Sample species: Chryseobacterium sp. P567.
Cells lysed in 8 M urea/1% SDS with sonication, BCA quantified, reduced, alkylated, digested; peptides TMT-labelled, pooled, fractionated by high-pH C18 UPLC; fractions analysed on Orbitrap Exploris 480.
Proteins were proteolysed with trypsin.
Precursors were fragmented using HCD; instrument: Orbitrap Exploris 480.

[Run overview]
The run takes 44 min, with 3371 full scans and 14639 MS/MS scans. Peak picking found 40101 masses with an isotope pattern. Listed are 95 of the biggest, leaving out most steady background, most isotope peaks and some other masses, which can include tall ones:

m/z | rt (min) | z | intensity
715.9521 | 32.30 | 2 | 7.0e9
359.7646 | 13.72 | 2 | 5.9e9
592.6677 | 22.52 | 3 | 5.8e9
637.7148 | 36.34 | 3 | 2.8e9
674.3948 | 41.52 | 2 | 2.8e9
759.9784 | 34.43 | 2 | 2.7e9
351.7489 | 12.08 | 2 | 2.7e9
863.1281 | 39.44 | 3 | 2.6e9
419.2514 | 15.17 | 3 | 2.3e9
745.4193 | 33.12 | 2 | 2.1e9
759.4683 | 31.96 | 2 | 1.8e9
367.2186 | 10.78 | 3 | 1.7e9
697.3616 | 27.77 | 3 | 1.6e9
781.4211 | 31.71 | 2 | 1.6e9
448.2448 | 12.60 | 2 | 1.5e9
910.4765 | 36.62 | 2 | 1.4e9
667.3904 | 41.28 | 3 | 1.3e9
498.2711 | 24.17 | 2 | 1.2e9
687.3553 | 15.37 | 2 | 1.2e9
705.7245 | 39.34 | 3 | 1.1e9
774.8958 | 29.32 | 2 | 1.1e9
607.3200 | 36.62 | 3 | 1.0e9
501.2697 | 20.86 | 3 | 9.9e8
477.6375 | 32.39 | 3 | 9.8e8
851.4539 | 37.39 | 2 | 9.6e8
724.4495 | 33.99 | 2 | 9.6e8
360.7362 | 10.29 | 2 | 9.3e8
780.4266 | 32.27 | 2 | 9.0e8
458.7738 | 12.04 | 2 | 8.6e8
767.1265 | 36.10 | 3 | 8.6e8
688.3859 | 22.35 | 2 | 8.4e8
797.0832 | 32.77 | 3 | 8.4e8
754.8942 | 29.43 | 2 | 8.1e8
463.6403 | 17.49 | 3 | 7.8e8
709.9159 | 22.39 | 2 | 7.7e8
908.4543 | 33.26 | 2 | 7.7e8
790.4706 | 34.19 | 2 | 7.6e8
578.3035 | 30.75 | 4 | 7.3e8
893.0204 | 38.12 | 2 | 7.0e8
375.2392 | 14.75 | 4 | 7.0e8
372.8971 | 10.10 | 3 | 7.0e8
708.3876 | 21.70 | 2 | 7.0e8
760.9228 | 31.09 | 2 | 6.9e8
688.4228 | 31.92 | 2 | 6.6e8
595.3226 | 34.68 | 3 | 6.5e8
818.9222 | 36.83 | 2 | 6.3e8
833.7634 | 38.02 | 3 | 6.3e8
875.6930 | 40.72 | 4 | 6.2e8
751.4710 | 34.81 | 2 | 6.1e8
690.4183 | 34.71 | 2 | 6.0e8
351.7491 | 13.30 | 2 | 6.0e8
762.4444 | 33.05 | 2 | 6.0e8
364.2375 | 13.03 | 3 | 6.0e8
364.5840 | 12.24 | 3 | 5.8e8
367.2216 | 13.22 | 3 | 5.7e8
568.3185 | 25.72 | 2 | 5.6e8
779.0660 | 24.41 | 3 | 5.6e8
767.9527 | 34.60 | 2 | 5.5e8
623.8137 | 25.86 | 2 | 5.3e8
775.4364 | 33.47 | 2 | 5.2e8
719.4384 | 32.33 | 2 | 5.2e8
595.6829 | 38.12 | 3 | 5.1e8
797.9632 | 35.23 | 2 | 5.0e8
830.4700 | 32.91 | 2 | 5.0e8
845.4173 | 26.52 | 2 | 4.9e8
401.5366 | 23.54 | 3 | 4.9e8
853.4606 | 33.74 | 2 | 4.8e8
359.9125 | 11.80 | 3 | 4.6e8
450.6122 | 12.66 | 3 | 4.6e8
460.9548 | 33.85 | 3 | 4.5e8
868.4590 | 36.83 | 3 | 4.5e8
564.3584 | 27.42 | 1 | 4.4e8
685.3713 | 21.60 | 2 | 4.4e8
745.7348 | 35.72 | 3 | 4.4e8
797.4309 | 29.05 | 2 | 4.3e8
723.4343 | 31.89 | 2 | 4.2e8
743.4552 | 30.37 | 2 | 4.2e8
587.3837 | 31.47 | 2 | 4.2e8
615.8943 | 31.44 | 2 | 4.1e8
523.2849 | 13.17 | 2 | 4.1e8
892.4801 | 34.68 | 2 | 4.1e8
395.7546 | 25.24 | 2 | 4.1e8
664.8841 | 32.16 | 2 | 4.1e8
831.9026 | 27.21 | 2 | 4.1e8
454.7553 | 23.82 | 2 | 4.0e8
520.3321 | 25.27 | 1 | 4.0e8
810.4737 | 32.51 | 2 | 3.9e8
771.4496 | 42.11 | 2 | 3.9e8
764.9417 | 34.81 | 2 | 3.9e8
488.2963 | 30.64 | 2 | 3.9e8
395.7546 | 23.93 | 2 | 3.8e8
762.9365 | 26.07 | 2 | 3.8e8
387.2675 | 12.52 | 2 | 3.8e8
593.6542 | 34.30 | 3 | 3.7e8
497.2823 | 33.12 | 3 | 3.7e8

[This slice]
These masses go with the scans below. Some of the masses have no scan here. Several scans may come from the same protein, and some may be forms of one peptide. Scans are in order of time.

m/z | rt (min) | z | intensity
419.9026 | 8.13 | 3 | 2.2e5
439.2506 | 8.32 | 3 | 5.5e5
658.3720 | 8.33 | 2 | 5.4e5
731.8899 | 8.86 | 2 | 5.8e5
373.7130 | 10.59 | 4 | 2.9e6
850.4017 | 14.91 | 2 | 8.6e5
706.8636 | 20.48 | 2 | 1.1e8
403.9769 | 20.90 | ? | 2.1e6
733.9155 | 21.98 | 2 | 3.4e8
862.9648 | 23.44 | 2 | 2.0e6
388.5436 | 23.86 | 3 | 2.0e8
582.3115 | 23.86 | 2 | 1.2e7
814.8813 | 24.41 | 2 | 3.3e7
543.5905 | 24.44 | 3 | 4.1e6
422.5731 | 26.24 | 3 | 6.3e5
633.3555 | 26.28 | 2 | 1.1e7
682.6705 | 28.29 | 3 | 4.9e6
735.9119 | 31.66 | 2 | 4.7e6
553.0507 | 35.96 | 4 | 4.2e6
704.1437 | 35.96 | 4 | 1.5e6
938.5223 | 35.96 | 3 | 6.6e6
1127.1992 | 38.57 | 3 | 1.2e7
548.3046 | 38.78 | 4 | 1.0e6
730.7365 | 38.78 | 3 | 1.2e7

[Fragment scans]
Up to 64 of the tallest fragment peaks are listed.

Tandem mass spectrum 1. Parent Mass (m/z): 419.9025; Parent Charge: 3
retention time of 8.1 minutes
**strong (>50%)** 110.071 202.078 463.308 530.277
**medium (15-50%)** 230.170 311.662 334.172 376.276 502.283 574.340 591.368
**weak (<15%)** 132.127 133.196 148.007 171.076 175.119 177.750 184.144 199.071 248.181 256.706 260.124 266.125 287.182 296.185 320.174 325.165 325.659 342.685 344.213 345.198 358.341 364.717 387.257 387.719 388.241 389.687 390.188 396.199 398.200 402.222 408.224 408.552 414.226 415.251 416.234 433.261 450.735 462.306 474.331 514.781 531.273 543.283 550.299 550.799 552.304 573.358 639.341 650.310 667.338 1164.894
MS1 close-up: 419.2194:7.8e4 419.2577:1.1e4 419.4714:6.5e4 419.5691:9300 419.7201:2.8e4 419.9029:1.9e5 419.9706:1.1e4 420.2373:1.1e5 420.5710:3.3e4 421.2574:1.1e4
Annotated peaks: y1 (376.276), y2 (463.308), y3 (591.368), y3++ (296.185), y4++ (364.717), b1 (345.198), b2 (416.234), b3 (530.277), b4 (667.338), b4++ (334.172), b5++ (398.200), y3-H2O (573.358), y3-NH3 (574.340), y3-H2O++ (287.182), b4-NH3 (650.310), b4-H2O++ (325.165), b4-NH3++ (325.659), b5-NH3++ (389.687), a2 (388.241), a3 (502.283), a4 (639.341), parent-NH3+++ (414.226), internal-HQ (266.125), imm(H) (110.071), tag ion (230.170)
Best hit: [TMT6plex]-DANHQSK[TMT6plex]
Match confidence: 0.99
Alternatives: none
From: Pyridoxamine 5'-phosphate oxidase (EU348_03595, A0A411DJ08, Chryseobacterium indologenes)

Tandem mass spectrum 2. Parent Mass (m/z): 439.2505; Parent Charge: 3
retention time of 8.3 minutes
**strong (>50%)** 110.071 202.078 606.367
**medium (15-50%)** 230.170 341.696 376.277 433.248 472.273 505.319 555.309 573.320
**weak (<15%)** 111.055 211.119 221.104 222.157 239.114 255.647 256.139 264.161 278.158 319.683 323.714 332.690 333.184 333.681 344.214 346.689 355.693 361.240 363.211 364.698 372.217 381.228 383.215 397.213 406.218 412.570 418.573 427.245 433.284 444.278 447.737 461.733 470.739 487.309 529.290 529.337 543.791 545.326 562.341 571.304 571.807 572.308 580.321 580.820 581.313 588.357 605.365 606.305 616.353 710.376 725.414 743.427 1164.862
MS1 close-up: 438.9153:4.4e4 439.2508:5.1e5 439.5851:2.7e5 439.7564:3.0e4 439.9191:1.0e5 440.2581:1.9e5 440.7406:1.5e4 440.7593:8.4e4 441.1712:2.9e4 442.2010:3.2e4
Annotated peaks: y1 (376.277), y2 (505.319), y3 (606.367), y4 (743.427), y4++ (372.217), b1 (344.214), b2 (472.273), b3 (573.320), b4 (710.376), b4++ (355.693), b5++ (406.218), b6++ (470.739), y2-H2O (487.309), y3-H2O (588.357), y4-H2O (725.414), y4-H2O++ (363.211), b3-H2O (555.309), b4-H2O++ (346.689), b5-H2O++ (397.213), b6-H2O++ (461.733), a2 (444.278), a3 (545.326), parent-H2O+++ (433.248), internal-TH-CO (211.119), internal-TH-H2O (221.104), internal-TH (239.114), imm(H) (110.071), tag ion (230.170)
Best hit: [TMT6plex]-NQTHTEK[TMT6plex]
Match confidence: 0.99
Alternatives: none
From: Pyridoxamine 5'-phosphate oxidase (EU348_03595, A0A411DJ08, Chryseobacterium indologenes)

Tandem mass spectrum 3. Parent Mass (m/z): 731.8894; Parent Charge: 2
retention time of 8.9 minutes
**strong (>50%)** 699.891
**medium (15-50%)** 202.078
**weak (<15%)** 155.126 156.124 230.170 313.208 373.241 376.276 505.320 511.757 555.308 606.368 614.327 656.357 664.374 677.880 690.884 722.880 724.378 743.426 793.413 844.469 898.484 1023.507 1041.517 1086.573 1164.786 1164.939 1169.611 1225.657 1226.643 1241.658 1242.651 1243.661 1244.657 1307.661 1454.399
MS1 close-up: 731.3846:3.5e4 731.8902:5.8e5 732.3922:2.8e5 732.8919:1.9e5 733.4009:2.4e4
Relative to scan 2, the neutral mass is about 147.03 Da heavier. Recurring here: scan 2's y1, y2, y3 and y4.
Annotated peaks: y1 (376.276), y2 (505.320), y3 (606.368), y4 (743.426), y5 (844.469), y7 (1086.573), b3-CH4SO (555.308), b4-CH4SO (656.357), b5-CH4SO (793.413), b7-CH4SO (1023.507), parent-CH4SO++ (699.891), parent-H2O++ (722.880), tag ion (230.170)
Best hit: [TMT6plex]-M[Oxidation]NQTHTEK[TMT6plex]
Match confidence: 0.90
Alternatives: none
From: Pyridoxamine 5'-phosphate oxidase (EU348_03595, A0A411DJ08, Chryseobacterium indologenes)

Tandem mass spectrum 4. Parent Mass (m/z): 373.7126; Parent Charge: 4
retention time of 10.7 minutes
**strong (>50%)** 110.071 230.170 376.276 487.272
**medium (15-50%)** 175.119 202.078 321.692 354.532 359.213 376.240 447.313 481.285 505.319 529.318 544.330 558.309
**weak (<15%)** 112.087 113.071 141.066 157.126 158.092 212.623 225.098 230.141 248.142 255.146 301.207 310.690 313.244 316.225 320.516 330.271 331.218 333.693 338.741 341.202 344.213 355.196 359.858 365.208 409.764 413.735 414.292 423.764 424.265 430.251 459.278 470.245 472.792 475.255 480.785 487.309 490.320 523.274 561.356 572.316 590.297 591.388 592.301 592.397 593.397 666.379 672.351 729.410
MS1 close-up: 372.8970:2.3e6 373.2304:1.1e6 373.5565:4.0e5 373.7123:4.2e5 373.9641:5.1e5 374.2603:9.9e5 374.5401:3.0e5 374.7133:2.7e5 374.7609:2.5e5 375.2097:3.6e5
Annotated peaks: y1 (376.276), y2 (505.319), y3++ (321.692), y4 (729.410), y4++ (365.208), y5++ (413.735), b1 (301.207), b2 (414.292), b3 (529.318), b4 (666.379), b4++ (333.693), y2-H2O (487.309), imm(H) (110.071), tag ion (230.170)
Best hit: [TMT6plex]-AIDHPSHEK[TMT6plex]
Match confidence: 0.99
Alternatives: none
From: ABC transporter ATP-binding protein (EG352_12650, A0AAD1DW51, Chryseobacterium indologenes)

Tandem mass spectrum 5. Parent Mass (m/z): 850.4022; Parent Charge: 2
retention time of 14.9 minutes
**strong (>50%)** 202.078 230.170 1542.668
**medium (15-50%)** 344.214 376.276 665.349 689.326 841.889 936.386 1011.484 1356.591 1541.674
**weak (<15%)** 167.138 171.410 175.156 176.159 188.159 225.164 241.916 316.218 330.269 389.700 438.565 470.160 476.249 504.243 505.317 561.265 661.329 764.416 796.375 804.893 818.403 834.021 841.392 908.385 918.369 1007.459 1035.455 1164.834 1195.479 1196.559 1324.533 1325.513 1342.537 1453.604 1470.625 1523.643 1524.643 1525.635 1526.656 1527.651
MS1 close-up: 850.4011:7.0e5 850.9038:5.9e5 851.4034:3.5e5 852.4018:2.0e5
Annotated peaks: y1 (376.276), y2 (505.317), y3 (665.349), y4 (764.416), y6 (1011.484), y8 (1196.559), y9 (1356.591), b1 (344.214), b2 (504.243), b3 (561.265), b4 (689.326), b6 (936.386), b7 (1035.455), b8 (1195.479), b9 (1324.533), b6-H2O (918.369), a1 (316.218), a2 (476.249), a4 (661.329), a6 (908.385), a7 (1007.459), parent-H2O++ (841.392), parent-NH3++ (841.889), tag ion (230.170)
Best hit: [TMT6plex]-NC[Carbamidomethyl]GQC[Carbamidomethyl]SVC[Carbamidomethyl]EK[TMT6plex]
Match confidence: 0.99
Alternatives: none
From: ATP-dependent DNA helicase RecQ (EU348_05930, A0A411DK58, Chryseobacterium indologenes)

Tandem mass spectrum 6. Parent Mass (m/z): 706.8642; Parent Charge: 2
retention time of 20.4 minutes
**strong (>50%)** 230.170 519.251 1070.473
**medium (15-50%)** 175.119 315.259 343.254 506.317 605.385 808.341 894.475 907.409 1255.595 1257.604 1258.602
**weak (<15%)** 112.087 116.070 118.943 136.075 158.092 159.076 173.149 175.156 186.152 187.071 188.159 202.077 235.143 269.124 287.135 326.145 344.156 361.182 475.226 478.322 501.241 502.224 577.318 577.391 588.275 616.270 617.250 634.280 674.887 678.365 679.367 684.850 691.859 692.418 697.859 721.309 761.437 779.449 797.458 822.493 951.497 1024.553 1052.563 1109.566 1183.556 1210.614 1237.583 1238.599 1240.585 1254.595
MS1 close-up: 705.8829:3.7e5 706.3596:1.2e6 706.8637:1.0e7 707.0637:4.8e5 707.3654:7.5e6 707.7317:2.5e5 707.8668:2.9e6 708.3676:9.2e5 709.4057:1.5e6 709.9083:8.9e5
Annotated peaks: y1 (175.119), y3 (361.182), y5 (519.251), y6 (634.280), y7 (721.309), y8 (808.341), y9 (907.409), y10 (1070.473), b1 (343.254), b2 (506.317), b3 (605.385), b4 (692.418), b5 (779.449), b6 (894.475), b7 (951.497), b9 (1109.566), b10 (1238.599), y1-NH3 (158.092), y2-NH3 (287.135), y3-NH3 (344.156), y5-H2O (501.241), y5-NH3 (502.224), y6-H2O (616.270), y6-NH3 (617.250), b5-H2O (761.437), a1 (315.259), a2 (478.322), a3 (577.391), a10 (1210.614), parent-H2O++ (697.859), internal-GT (159.076), internal-GE (187.071), imm(R-NH3) (112.087), imm(Y) (136.075), tag ion (230.170)
Best hit: [TMT6plex]-IYVSSN[Deamidated]GTGER
Match confidence: 0.99
Alternatives: none
From: Uncharacterized protein (EU348_20175, A0A411DSN5, Chryseobacterium indologenes)

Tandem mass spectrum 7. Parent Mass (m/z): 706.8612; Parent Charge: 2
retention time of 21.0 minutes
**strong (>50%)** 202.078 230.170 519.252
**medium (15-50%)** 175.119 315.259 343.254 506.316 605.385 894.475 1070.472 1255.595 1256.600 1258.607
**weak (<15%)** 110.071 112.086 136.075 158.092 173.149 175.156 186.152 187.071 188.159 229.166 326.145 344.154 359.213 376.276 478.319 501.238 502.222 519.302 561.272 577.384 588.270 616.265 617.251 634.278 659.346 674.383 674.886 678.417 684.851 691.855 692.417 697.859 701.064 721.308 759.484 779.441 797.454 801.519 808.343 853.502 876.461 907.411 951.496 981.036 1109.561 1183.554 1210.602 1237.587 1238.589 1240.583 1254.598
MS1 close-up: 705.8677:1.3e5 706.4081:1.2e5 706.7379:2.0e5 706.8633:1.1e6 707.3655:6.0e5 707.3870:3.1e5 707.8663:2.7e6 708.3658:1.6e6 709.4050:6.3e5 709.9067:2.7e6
Same precursor as scan 6. Shared peaks include that scan's b9, y1, y5, y6, y7, y8, y9 and y10.
Annotated peaks: y1 (175.119), y5 (519.252), y6 (634.278), y7 (721.308), y8 (808.343), y9 (907.411), y10 (1070.472), b1 (343.254), b2 (506.316), b3 (605.385), b4 (692.417), b5 (779.441), b6 (894.475), b7 (951.496), b9 (1109.561), y1-NH3 (158.092), y3-NH3 (344.154), y5-H2O (501.238), y5-NH3 (502.222), y6-H2O (616.265), y6-NH3 (617.251), b6-H2O (876.461), a1 (315.259), a2 (478.319), a3 (577.384), parent-H2O++ (697.859), internal-GE (187.071), imm(R-NH3) (112.086), imm(Y) (136.075), tag ion (230.170)
Best hit: [TMT6plex]-IYVSSN[Deamidated]GTGER
Match confidence: 0.99
Alternatives: none
From: Uncharacterized protein (EU348_20175, A0A411DSN5, Chryseobacterium indologenes)

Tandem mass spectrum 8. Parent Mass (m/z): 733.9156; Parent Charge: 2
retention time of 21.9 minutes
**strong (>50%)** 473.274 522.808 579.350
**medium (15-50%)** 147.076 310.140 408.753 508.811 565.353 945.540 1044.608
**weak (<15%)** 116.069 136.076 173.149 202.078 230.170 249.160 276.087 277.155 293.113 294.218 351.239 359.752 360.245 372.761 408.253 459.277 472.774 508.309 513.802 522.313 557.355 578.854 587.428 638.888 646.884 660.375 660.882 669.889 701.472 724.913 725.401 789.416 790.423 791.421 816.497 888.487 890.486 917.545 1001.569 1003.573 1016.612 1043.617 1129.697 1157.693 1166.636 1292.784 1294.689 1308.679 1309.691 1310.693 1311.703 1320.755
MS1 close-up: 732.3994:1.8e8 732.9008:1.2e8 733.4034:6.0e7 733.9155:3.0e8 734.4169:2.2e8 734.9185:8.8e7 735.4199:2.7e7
Annotated peaks: y1 (147.076), y2 (310.140), b1 (587.428), b2 (701.472), b3 (816.497), b4 (945.540), b4++ (473.274), b5 (1044.608), b5++ (522.808), b6 (1157.693), b6++ (579.350), b7 (1320.755), b7++ (660.882), y2-NH3 (293.113), b5-H2O++ (513.802), a4 (917.545), a5 (1016.612), a6 (1129.697), parent-H2O++ (724.913), parent-NH3++ (725.401), internal-IY-CO (249.160), internal-IY (277.155), imm(Y) (136.076), tag ion (230.170)
Best hit: [TMT6plex]-K[TMT6plex]NDEVIYQ
Match confidence: 0.95
Alternatives: none
From: Uncharacterized protein (EU348_03080, A0A411DII8, Chryseobacterium indologenes)

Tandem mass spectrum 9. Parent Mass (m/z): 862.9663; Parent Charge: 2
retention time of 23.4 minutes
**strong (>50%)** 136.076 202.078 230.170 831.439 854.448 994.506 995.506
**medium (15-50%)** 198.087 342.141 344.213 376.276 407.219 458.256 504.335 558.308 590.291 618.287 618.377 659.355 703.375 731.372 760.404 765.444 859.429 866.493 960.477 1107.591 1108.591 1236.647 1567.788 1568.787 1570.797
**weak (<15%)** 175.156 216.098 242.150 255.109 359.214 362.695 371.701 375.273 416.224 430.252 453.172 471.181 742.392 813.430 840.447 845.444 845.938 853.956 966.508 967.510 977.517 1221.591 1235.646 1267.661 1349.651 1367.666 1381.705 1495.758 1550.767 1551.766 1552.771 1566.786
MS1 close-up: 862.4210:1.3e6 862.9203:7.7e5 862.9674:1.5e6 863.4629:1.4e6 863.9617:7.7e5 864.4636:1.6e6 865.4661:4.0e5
Annotated peaks: y1 (376.276), y2 (504.335), y3 (618.377), y4 (765.444), y5 (866.493), y8 (1267.661), y9 (1381.705), b1 (344.213), b2 (458.256), b3 (618.287), b4 (731.372), b5 (859.429), b6 (960.477), b8 (1221.591), b9 (1349.651), y6-NH3 (977.517), a3 (590.291), a4 (703.375), a5 (831.439), parent-H2O++ (853.956), parent-NH3++ (854.448), tag ion (230.170)
Best hit: [TMT6plex]-NNC[Carbamidomethyl]IQTFNQK[TMT6plex]
Match confidence: 0.90
Alternatives: none
From: Uncharacterized protein (EU348_03080, A0A411DII8, Chryseobacterium indologenes)

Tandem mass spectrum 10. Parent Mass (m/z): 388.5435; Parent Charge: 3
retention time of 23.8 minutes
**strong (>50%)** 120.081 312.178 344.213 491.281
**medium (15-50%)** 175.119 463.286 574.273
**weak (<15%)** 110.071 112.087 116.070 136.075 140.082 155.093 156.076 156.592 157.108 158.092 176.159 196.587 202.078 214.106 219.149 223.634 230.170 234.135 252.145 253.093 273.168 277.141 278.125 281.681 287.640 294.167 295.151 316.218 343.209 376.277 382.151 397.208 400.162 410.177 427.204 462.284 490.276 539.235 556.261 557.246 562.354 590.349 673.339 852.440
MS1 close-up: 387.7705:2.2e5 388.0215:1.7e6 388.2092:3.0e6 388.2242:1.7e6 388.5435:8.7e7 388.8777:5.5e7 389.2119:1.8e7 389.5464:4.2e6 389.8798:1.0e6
Annotated peaks: y1 (175.119), y2 (312.178), y2++ (156.592), y3 (427.204), y3++ (214.106), y4 (574.273), y4++ (287.640), y5 (673.339), b1 (344.213), b2 (491.281), b3 (590.349), b5 (852.440), y1-H2O (157.108), y1-NH3 (158.092), y2-H2O (294.167), y2-NH3 (295.151), y3-NH3 (410.177), y4-H2O (556.261), y4-NH3 (557.246), a1 (316.218), a2 (463.286), a3 (562.354), internal-DH (253.093), internal-FDH (400.162), imm(H) (110.071), imm(R-NH3) (112.087), imm(F) (120.081), tag ion (230.170)
Best hit: [TMT6plex]-NFVFDHR
Match confidence: 0.99
Alternatives: none
From: tRNA uridine(34) hydroxylase (trhO, A0A411DNT2, Chryseobacterium indologenes)

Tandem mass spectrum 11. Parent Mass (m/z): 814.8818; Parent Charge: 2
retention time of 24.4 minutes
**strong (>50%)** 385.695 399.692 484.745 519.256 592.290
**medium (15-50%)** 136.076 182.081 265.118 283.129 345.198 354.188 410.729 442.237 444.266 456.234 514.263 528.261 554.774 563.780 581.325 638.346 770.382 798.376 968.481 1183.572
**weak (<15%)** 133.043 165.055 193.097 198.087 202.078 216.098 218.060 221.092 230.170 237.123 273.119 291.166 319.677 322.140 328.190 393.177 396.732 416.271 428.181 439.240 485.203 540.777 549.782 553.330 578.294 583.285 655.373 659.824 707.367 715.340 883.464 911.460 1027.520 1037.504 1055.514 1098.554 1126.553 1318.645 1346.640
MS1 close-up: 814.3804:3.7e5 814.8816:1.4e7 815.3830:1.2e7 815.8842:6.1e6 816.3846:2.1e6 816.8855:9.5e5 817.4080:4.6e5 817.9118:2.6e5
Annotated peaks: y1 (182.081), y2 (283.129), b1 (345.198), b2 (444.266), b3 (581.325), b4 (638.346), b5 (798.376), b6 (911.460), b6++ (456.234), b7 (968.481), b7++ (484.745), b8 (1055.514), b8++ (528.261), b9 (1126.553), b9++ (563.780), b10 (1183.572), b10++ (592.290), b11 (1346.640), y2-H2O (265.118), y3-H2O (428.181), y4-H2O (485.203), b8-H2O (1037.504), b8-H2O++ (519.256), b9-H2O++ (554.774), b10-H2O++ (583.285), b12-H2O++ (715.340), a2 (416.271), a3 (553.330), a5 (770.382), a6 (883.464), a8 (1027.520), a9 (1098.554), a11 (1318.645), internal-GY-CO (193.097), internal-GSA-H2O (198.087), internal-GSA (216.098), internal-GC[Carbamidomethyl] (218.060), internal-GY (221.092), internal-GSAG (273.119), internal-GYT (322.140), internal-AGYT (393.177), imm(C(cam)) (133.043), imm(Y) (136.076), tag ion (230.170)
Best hit: [TMT6plex]-DVHGC[Carbamidomethyl]IGSAGYTY
Match confidence: 0.99
Alternatives: none
From: Uncharacterized protein (EU348_03080, A0A411DII8, Chryseobacterium indologenes)

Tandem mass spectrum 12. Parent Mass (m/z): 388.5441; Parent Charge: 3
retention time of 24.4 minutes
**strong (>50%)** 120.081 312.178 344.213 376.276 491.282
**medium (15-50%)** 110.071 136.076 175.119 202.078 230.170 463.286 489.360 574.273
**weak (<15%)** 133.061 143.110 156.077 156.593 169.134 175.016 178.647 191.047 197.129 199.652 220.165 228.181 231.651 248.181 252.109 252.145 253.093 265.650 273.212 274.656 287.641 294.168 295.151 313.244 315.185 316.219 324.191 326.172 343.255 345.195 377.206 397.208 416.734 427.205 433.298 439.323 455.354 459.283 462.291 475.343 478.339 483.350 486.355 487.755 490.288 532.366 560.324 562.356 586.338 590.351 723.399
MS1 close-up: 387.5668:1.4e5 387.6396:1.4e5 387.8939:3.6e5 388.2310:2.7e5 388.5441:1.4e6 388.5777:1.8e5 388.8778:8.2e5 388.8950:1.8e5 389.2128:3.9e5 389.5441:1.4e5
Same precursor as scan 10. Recurring here: scan 10's b2, b3, y1, y2, y2++, y3, y4 and y4++.
Annotated peaks: y1 (175.119), y2 (312.178), y2++ (156.593), y3 (427.205), y4 (574.273), y4++ (287.641), b1 (344.213), b2 (491.282), b3 (590.351), y2-H2O (294.168), y2-NH3 (295.151), a1 (316.219), a2 (463.286), a3 (562.356), internal-DH (253.093), imm(H) (110.071), imm(F) (120.081), tag ion (230.170)
Best hit: [TMT6plex]-NFVFDHR
Match confidence: 0.98
Alternatives: none
From: tRNA uridine(34) hydroxylase (trhO, A0A411DNT2, Chryseobacterium indologenes)

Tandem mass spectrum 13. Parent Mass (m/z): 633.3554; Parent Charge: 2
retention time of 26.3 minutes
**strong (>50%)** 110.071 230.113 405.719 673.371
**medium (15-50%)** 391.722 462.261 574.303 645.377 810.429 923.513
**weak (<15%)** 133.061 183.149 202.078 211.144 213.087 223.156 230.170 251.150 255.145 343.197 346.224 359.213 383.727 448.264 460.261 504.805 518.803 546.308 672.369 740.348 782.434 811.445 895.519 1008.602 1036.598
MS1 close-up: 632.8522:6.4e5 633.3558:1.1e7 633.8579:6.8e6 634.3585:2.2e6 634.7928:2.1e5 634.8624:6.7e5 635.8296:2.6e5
Annotated peaks: y1 (133.061), y2 (230.113), y3 (343.197), b1 (359.213), b2 (460.261), b3 (574.303), b4 (673.371), b5 (810.429), b5++ (405.719), b6 (923.513), b6++ (462.261), b7 (1036.598), b7++ (518.803), y2-NH3 (213.087), a3 (546.308), a4 (645.377), a5 (782.434), a6 (895.519), a7 (1008.602), internal-LP-CO (183.149), internal-LP (211.144), internal-HL-CO (223.156), internal-HL (251.150), imm(H) (110.071), tag ion (230.170)
Best hit: [TMT6plex]-ETNVHLLPN
Match confidence: 0.99
Alternatives: none
From: a variant or close relative of Thiazole synthase (thiG, A0ABM8K790, Chryseobacterium gambrini)

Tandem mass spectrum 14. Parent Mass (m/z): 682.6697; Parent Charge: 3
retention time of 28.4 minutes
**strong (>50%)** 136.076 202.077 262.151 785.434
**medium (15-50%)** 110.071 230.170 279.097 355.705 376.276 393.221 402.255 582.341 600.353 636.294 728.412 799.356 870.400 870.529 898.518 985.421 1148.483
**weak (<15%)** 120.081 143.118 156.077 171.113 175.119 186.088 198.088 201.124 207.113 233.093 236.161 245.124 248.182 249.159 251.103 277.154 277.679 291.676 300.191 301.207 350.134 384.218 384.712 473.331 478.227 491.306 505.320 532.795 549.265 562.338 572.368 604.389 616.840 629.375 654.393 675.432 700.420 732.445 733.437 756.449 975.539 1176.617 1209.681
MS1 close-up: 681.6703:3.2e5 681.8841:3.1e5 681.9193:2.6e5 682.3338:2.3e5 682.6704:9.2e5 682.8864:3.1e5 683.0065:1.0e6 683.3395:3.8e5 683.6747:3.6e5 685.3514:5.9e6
Annotated peaks: y1 (175.119), y2 (262.151), y4 (478.227), y5 (549.265), y6 (636.294), y7 (799.356), y8 (870.400), y9 (985.421), y10 (1148.483), b1 (301.207), b2 (402.255), b4 (600.353), b5 (728.412), b6 (785.434), b7 (898.518), b9 (1176.617), y2-NH3 (245.124), b4-H2O (582.341), a5 (700.420), a7 (870.529), internal-GL-CO (143.118), internal-GL (171.113), internal-QG (186.088), internal-YS-H2O (233.093), internal-LY-CO (249.159), internal-YS (251.103), internal-LY (277.154), internal-YD (279.097), internal-YDA (350.134), imm(Y) (136.076), tag ion (230.170)
Best hit: [TMT6plex]-ATPTQGLYDAYSATDSR
Match confidence: 0.99
Alternatives: none
From: RagB/SusD family nutrient uptake outer membrane protein (EU348_03055, A0A411DIM2, Chryseobacterium indologenes)

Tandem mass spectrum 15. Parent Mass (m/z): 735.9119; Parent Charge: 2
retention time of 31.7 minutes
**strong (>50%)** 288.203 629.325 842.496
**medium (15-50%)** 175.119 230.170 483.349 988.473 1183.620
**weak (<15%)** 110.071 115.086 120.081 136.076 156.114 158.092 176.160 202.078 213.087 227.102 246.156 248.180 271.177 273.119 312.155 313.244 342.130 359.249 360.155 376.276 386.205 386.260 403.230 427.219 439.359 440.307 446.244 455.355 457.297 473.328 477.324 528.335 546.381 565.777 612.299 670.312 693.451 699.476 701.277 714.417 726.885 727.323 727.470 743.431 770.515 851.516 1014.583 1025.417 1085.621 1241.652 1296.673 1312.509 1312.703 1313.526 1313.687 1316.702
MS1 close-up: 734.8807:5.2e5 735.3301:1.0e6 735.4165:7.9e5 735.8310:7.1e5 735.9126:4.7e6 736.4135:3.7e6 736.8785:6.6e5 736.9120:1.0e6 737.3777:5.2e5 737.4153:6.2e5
Annotated peaks: y1 (376.276), y3 (546.381), y4 (693.451), y6 (851.516), y7 (1014.583), y8 (1085.621), b3 (273.119), b4 (386.205), y1-NH3 (359.249), imm(F) (120.081), imm(Y) (136.076), tag ion (230.170)
Best hit: GSQLAYGTFGIK[TMT6plex]
Match confidence: 0.75
Alternatives: none
From: Large ribosomal subunit protein uL16 (rplP, A0A411DNG4, Chryseobacterium indologenes), if the peptide is right

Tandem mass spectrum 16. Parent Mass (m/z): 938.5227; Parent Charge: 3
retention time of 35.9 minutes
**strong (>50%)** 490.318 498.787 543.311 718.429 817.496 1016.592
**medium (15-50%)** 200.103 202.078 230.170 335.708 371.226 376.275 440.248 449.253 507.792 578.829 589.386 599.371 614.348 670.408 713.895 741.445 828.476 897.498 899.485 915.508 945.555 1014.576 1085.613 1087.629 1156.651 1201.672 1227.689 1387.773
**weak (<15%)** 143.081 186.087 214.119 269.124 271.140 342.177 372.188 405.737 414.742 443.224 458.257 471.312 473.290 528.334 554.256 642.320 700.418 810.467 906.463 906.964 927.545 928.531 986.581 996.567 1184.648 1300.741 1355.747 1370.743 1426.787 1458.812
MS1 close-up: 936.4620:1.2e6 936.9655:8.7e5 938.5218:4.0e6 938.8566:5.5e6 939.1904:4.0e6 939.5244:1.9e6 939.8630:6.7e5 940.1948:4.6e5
Annotated peaks: y1 (376.275), y2 (490.318), y3 (589.386), y4 (718.429), y5 (817.496), y6 (945.555), y7 (1016.592), y8 (1087.629), y9 (1201.672), y10 (1300.741), y11 (1387.773), y12 (1458.812), b3 (471.312), b4 (528.334), b5 (599.371), b6 (670.408), b7 (741.445), b8 (828.476), b9 (915.508), b10 (1014.576), b11 (1085.613), b12 (1156.651), b13 (1227.689), b14 (1355.747), b15 (1426.787), y4-H2O (700.418), y6-H2O (927.545), y6-NH3 (928.531), y9-NH3 (1184.648), y11-NH3 (1370.743), b8-H2O (810.467), b9-H2O (897.498), b10-H2O (996.567), a10 (986.581), internal-AA (143.081), internal-NA (186.087), internal-AQ (200.103), internal-VN (214.119), internal-AAQ (271.140), internal-AAAQ (342.177), internal-ASVN (372.188), tag ion (230.170)
Best hit: [TMT6plex]-AGIGAAASSVAAAQASVNAAQVEVNK[TMT6plex]
Match confidence: 0.99
Alternatives: none
From: Efflux RND transporter periplasmic adaptor subunit (EU348_22140, A0A411DTL4, Chryseobacterium indologenes)

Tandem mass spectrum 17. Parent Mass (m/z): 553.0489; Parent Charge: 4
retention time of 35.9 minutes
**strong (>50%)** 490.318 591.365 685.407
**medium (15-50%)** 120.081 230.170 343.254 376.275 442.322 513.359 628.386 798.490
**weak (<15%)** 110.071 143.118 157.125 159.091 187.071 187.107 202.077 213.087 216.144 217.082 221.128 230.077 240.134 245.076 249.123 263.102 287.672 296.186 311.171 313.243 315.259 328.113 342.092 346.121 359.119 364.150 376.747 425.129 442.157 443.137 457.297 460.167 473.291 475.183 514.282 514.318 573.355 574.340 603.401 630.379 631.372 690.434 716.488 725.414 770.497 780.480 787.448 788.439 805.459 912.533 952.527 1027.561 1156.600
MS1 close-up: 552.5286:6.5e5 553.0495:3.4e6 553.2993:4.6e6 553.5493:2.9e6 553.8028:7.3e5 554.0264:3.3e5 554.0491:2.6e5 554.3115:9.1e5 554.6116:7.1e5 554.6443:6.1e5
Annotated peaks: y1 (376.275), y2 (490.318), y3 (591.365), y3++ (296.186), y4 (690.434), y5 (805.459), y6 (952.527), b1 (343.254), b2 (442.322), b3 (513.359), b4 (628.386), b5 (685.407), b6 (798.490), b7 (912.533), b8 (1027.561), b9 (1156.600), y2-NH3 (473.291), y3-H2O (573.355), y3-NH3 (574.340), y3-NH3++ (287.672), y5-H2O (787.448), y5-NH3 (788.439), b6-H2O (780.480), a1 (315.259), a6 (770.497), internal-AD (187.071), internal-DE-CO (217.082), internal-TF-CO (221.128), internal-ND (230.077), internal-DE (245.076), internal-TF (249.123), internal-FD (263.102), internal-DET-H2O (328.113), internal-DET (346.121), internal-NDE (359.119), internal-TFD (364.150), internal-NDET (460.167), imm(F) (120.081), tag ion (230.170)
Best hit: [TMT6plex]-IVADGLNDETFDVTNK[TMT6plex]
Match confidence: 0.99
Alternatives: none
From: tRNA uridine(34) hydroxylase (trhO, A0A411DNT2, Chryseobacterium indologenes)

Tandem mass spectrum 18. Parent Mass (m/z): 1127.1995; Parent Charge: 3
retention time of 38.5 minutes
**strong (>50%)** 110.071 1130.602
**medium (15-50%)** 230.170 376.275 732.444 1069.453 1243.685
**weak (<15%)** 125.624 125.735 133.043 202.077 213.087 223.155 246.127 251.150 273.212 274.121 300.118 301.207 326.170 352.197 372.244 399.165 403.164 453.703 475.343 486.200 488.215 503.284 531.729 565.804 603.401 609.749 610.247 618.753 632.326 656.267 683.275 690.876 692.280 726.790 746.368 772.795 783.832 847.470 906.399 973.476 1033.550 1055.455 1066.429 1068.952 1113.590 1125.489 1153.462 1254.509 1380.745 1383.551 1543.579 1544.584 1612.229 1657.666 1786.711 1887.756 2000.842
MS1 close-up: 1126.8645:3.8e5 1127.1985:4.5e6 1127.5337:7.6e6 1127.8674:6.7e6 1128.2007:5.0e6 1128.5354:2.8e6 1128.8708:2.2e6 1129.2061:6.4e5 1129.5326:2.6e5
Annotated peaks: none made
Best hit: not identified

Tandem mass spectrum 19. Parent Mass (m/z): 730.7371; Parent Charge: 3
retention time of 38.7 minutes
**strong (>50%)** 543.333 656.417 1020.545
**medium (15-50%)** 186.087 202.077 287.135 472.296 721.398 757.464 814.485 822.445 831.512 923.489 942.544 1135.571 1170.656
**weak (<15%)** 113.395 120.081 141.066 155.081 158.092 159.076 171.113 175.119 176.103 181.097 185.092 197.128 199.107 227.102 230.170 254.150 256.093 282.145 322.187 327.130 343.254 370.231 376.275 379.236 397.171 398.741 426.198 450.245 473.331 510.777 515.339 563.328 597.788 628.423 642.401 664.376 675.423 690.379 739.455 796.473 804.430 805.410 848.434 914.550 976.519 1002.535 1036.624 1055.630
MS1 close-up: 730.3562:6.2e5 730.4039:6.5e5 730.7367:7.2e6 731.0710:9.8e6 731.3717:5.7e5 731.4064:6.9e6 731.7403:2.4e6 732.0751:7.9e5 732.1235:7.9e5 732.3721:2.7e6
Annotated peaks: y1 (175.119), y2 (322.187), y3 (450.245), y4 (563.328), y5 (664.376), y6 (721.398), y7 (822.445), y8 (923.489), y9 (1020.545), y9++ (510.777), y10 (1135.571), b1 (343.254), b2 (472.296), b3 (543.333), b4 (656.417), b5 (757.464), b6 (814.485), b7 (942.544), b8 (1055.630), b9 (1170.656), y1-NH3 (158.092), y7-H2O (804.430), y9-H2O (1002.535), b5-H2O (739.455), b6-H2O (796.473), a3 (515.339), a4 (628.423), a7 (914.550), internal-TG-H2O (141.066), internal-TG (159.076), internal-PT-CO (171.113), internal-PT-H2O (181.097), internal-GQ (186.087), internal-PT (199.107), internal-TGQ (287.135), imm(F) (120.081), tag ion (230.170)
Best hit: [TMT6plex]-IEAITGQIDPTTGTIQFR
Match confidence: 0.99
Alternatives: none
From: Efflux RND transporter periplasmic adaptor subunit (EU348_22140, A0A411DTL4, Chryseobacterium indologenes)

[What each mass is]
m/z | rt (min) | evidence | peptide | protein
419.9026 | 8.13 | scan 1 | [TMT6plex]-DANHQSK[TMT6plex] | Pyridoxamine 5'-phosphate oxidase (A0A411DJ08)
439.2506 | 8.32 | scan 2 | [TMT6plex]-NQTHTEK[TMT6plex] | Pyridoxamine 5'-phosphate oxidase (A0A411DJ08)
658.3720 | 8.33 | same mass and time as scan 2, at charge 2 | [TMT6plex]-NQTHTEK[TMT6plex] | Pyridoxamine 5'-phosphate oxidase (A0A411DJ08)
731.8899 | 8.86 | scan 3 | [TMT6plex]-M[Oxidation]NQTHTEK[TMT6plex] | Pyridoxamine 5'-phosphate oxidase (A0A411DJ08)
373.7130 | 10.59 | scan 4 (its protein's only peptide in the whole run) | [TMT6plex]-AIDHPSHEK[TMT6plex] | ABC transporter ATP-binding protein (A0AAD1DW51) (rests on one peptide)
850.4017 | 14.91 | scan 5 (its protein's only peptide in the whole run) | [TMT6plex]-NC[Carbamidomethyl]GQC[Carbamidomethyl]SVC[Carbamidomethyl]EK[TMT6plex] | ATP-dependent DNA helicase RecQ (A0A411DK58) (rests on one peptide)
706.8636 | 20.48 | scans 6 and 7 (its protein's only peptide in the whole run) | [TMT6plex]-IYVSSN[Deamidated]GTGER | Uncharacterized protein (A0A411DSN5) (rests on one peptide)
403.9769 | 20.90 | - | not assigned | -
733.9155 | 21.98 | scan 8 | [TMT6plex]-K[TMT6plex]NDEVIYQ | Uncharacterized protein (A0A411DII8)
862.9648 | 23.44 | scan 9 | [TMT6plex]-NNC[Carbamidomethyl]IQTFNQK[TMT6plex] | Uncharacterized protein (A0A411DII8)
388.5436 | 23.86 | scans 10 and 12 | [TMT6plex]-NFVFDHR | trhO
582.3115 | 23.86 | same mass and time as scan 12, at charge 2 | [TMT6plex]-NFVFDHR | trhO
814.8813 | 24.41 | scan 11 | [TMT6plex]-DVHGC[Carbamidomethyl]IGSAGYTY | Uncharacterized protein (A0A411DII8)
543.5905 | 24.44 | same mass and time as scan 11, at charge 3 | [TMT6plex]-DVHGC[Carbamidomethyl]IGSAGYTY | Uncharacterized protein (A0A411DII8)
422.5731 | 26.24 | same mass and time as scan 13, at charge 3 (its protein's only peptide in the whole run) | [TMT6plex]-ETNVHLLPN | a variant or close relative of thiG (rests on one peptide)
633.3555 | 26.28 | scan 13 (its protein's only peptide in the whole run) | [TMT6plex]-ETNVHLLPN | a variant or close relative of thiG (rests on one peptide)
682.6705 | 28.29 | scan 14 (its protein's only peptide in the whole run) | [TMT6plex]-ATPTQGLYDAYSATDSR | RagB/SusD family nutrient uptake outer membrane protein (A0A411DIM2) (rests on one peptide)
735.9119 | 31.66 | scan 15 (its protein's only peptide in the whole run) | GSQLAYGTFGIK[TMT6plex] (uncertain) | rplP, if the peptide is right (rests on one peptide)
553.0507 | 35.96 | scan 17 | [TMT6plex]-IVADGLNDETFDVTNK[TMT6plex] | trhO
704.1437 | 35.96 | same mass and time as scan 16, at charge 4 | [TMT6plex]-AGIGAAASSVAAAQASVNAAQVEVNK[TMT6plex] | Efflux RND transporter periplasmic adaptor subunit (A0A411DTL4)
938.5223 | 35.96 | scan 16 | [TMT6plex]-AGIGAAASSVAAAQASVNAAQVEVNK[TMT6plex] | Efflux RND transporter periplasmic adaptor subunit (A0A411DTL4)
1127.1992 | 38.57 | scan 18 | not assigned | -
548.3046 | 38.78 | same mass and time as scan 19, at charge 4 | [TMT6plex]-IEAITGQIDPTTGTIQFR | Efflux RND transporter periplasmic adaptor subunit (A0A411DTL4)
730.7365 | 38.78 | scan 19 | [TMT6plex]-IEAITGQIDPTTGTIQFR | Efflux RND transporter periplasmic adaptor subunit (A0A411DTL4)

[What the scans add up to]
- Scans 1, 2 and 3: 3 peptides of Pyridoxamine 5'-phosphate oxidase (EU348_03595, A0A411DJ08, Chryseobacterium indologenes). These scans cover residues 1-8 and 166-172 of its 172 residues.
- Scans 8, 9 and 11: 3 peptides of Uncharacterized protein (EU348_03080, A0A411DII8, Chryseobacterium indologenes). These scans cover residues 30-42, 47-56 and 129-136 of its 136 residues.
- Scans 10, 12 and 17: 2 peptides of tRNA uridine(34) hydroxylase (trhO, A0A411DNT2, Chryseobacterium indologenes). These scans cover residues 115-130 and 247-253 of its 453 residues.
- Scans 16 and 19: 2 peptides of Efflux RND transporter periplasmic adaptor subunit (EU348_22140, A0A411DTL4, Chryseobacterium indologenes). These scans cover residues 101-126 and 266-283 of its 395 residues.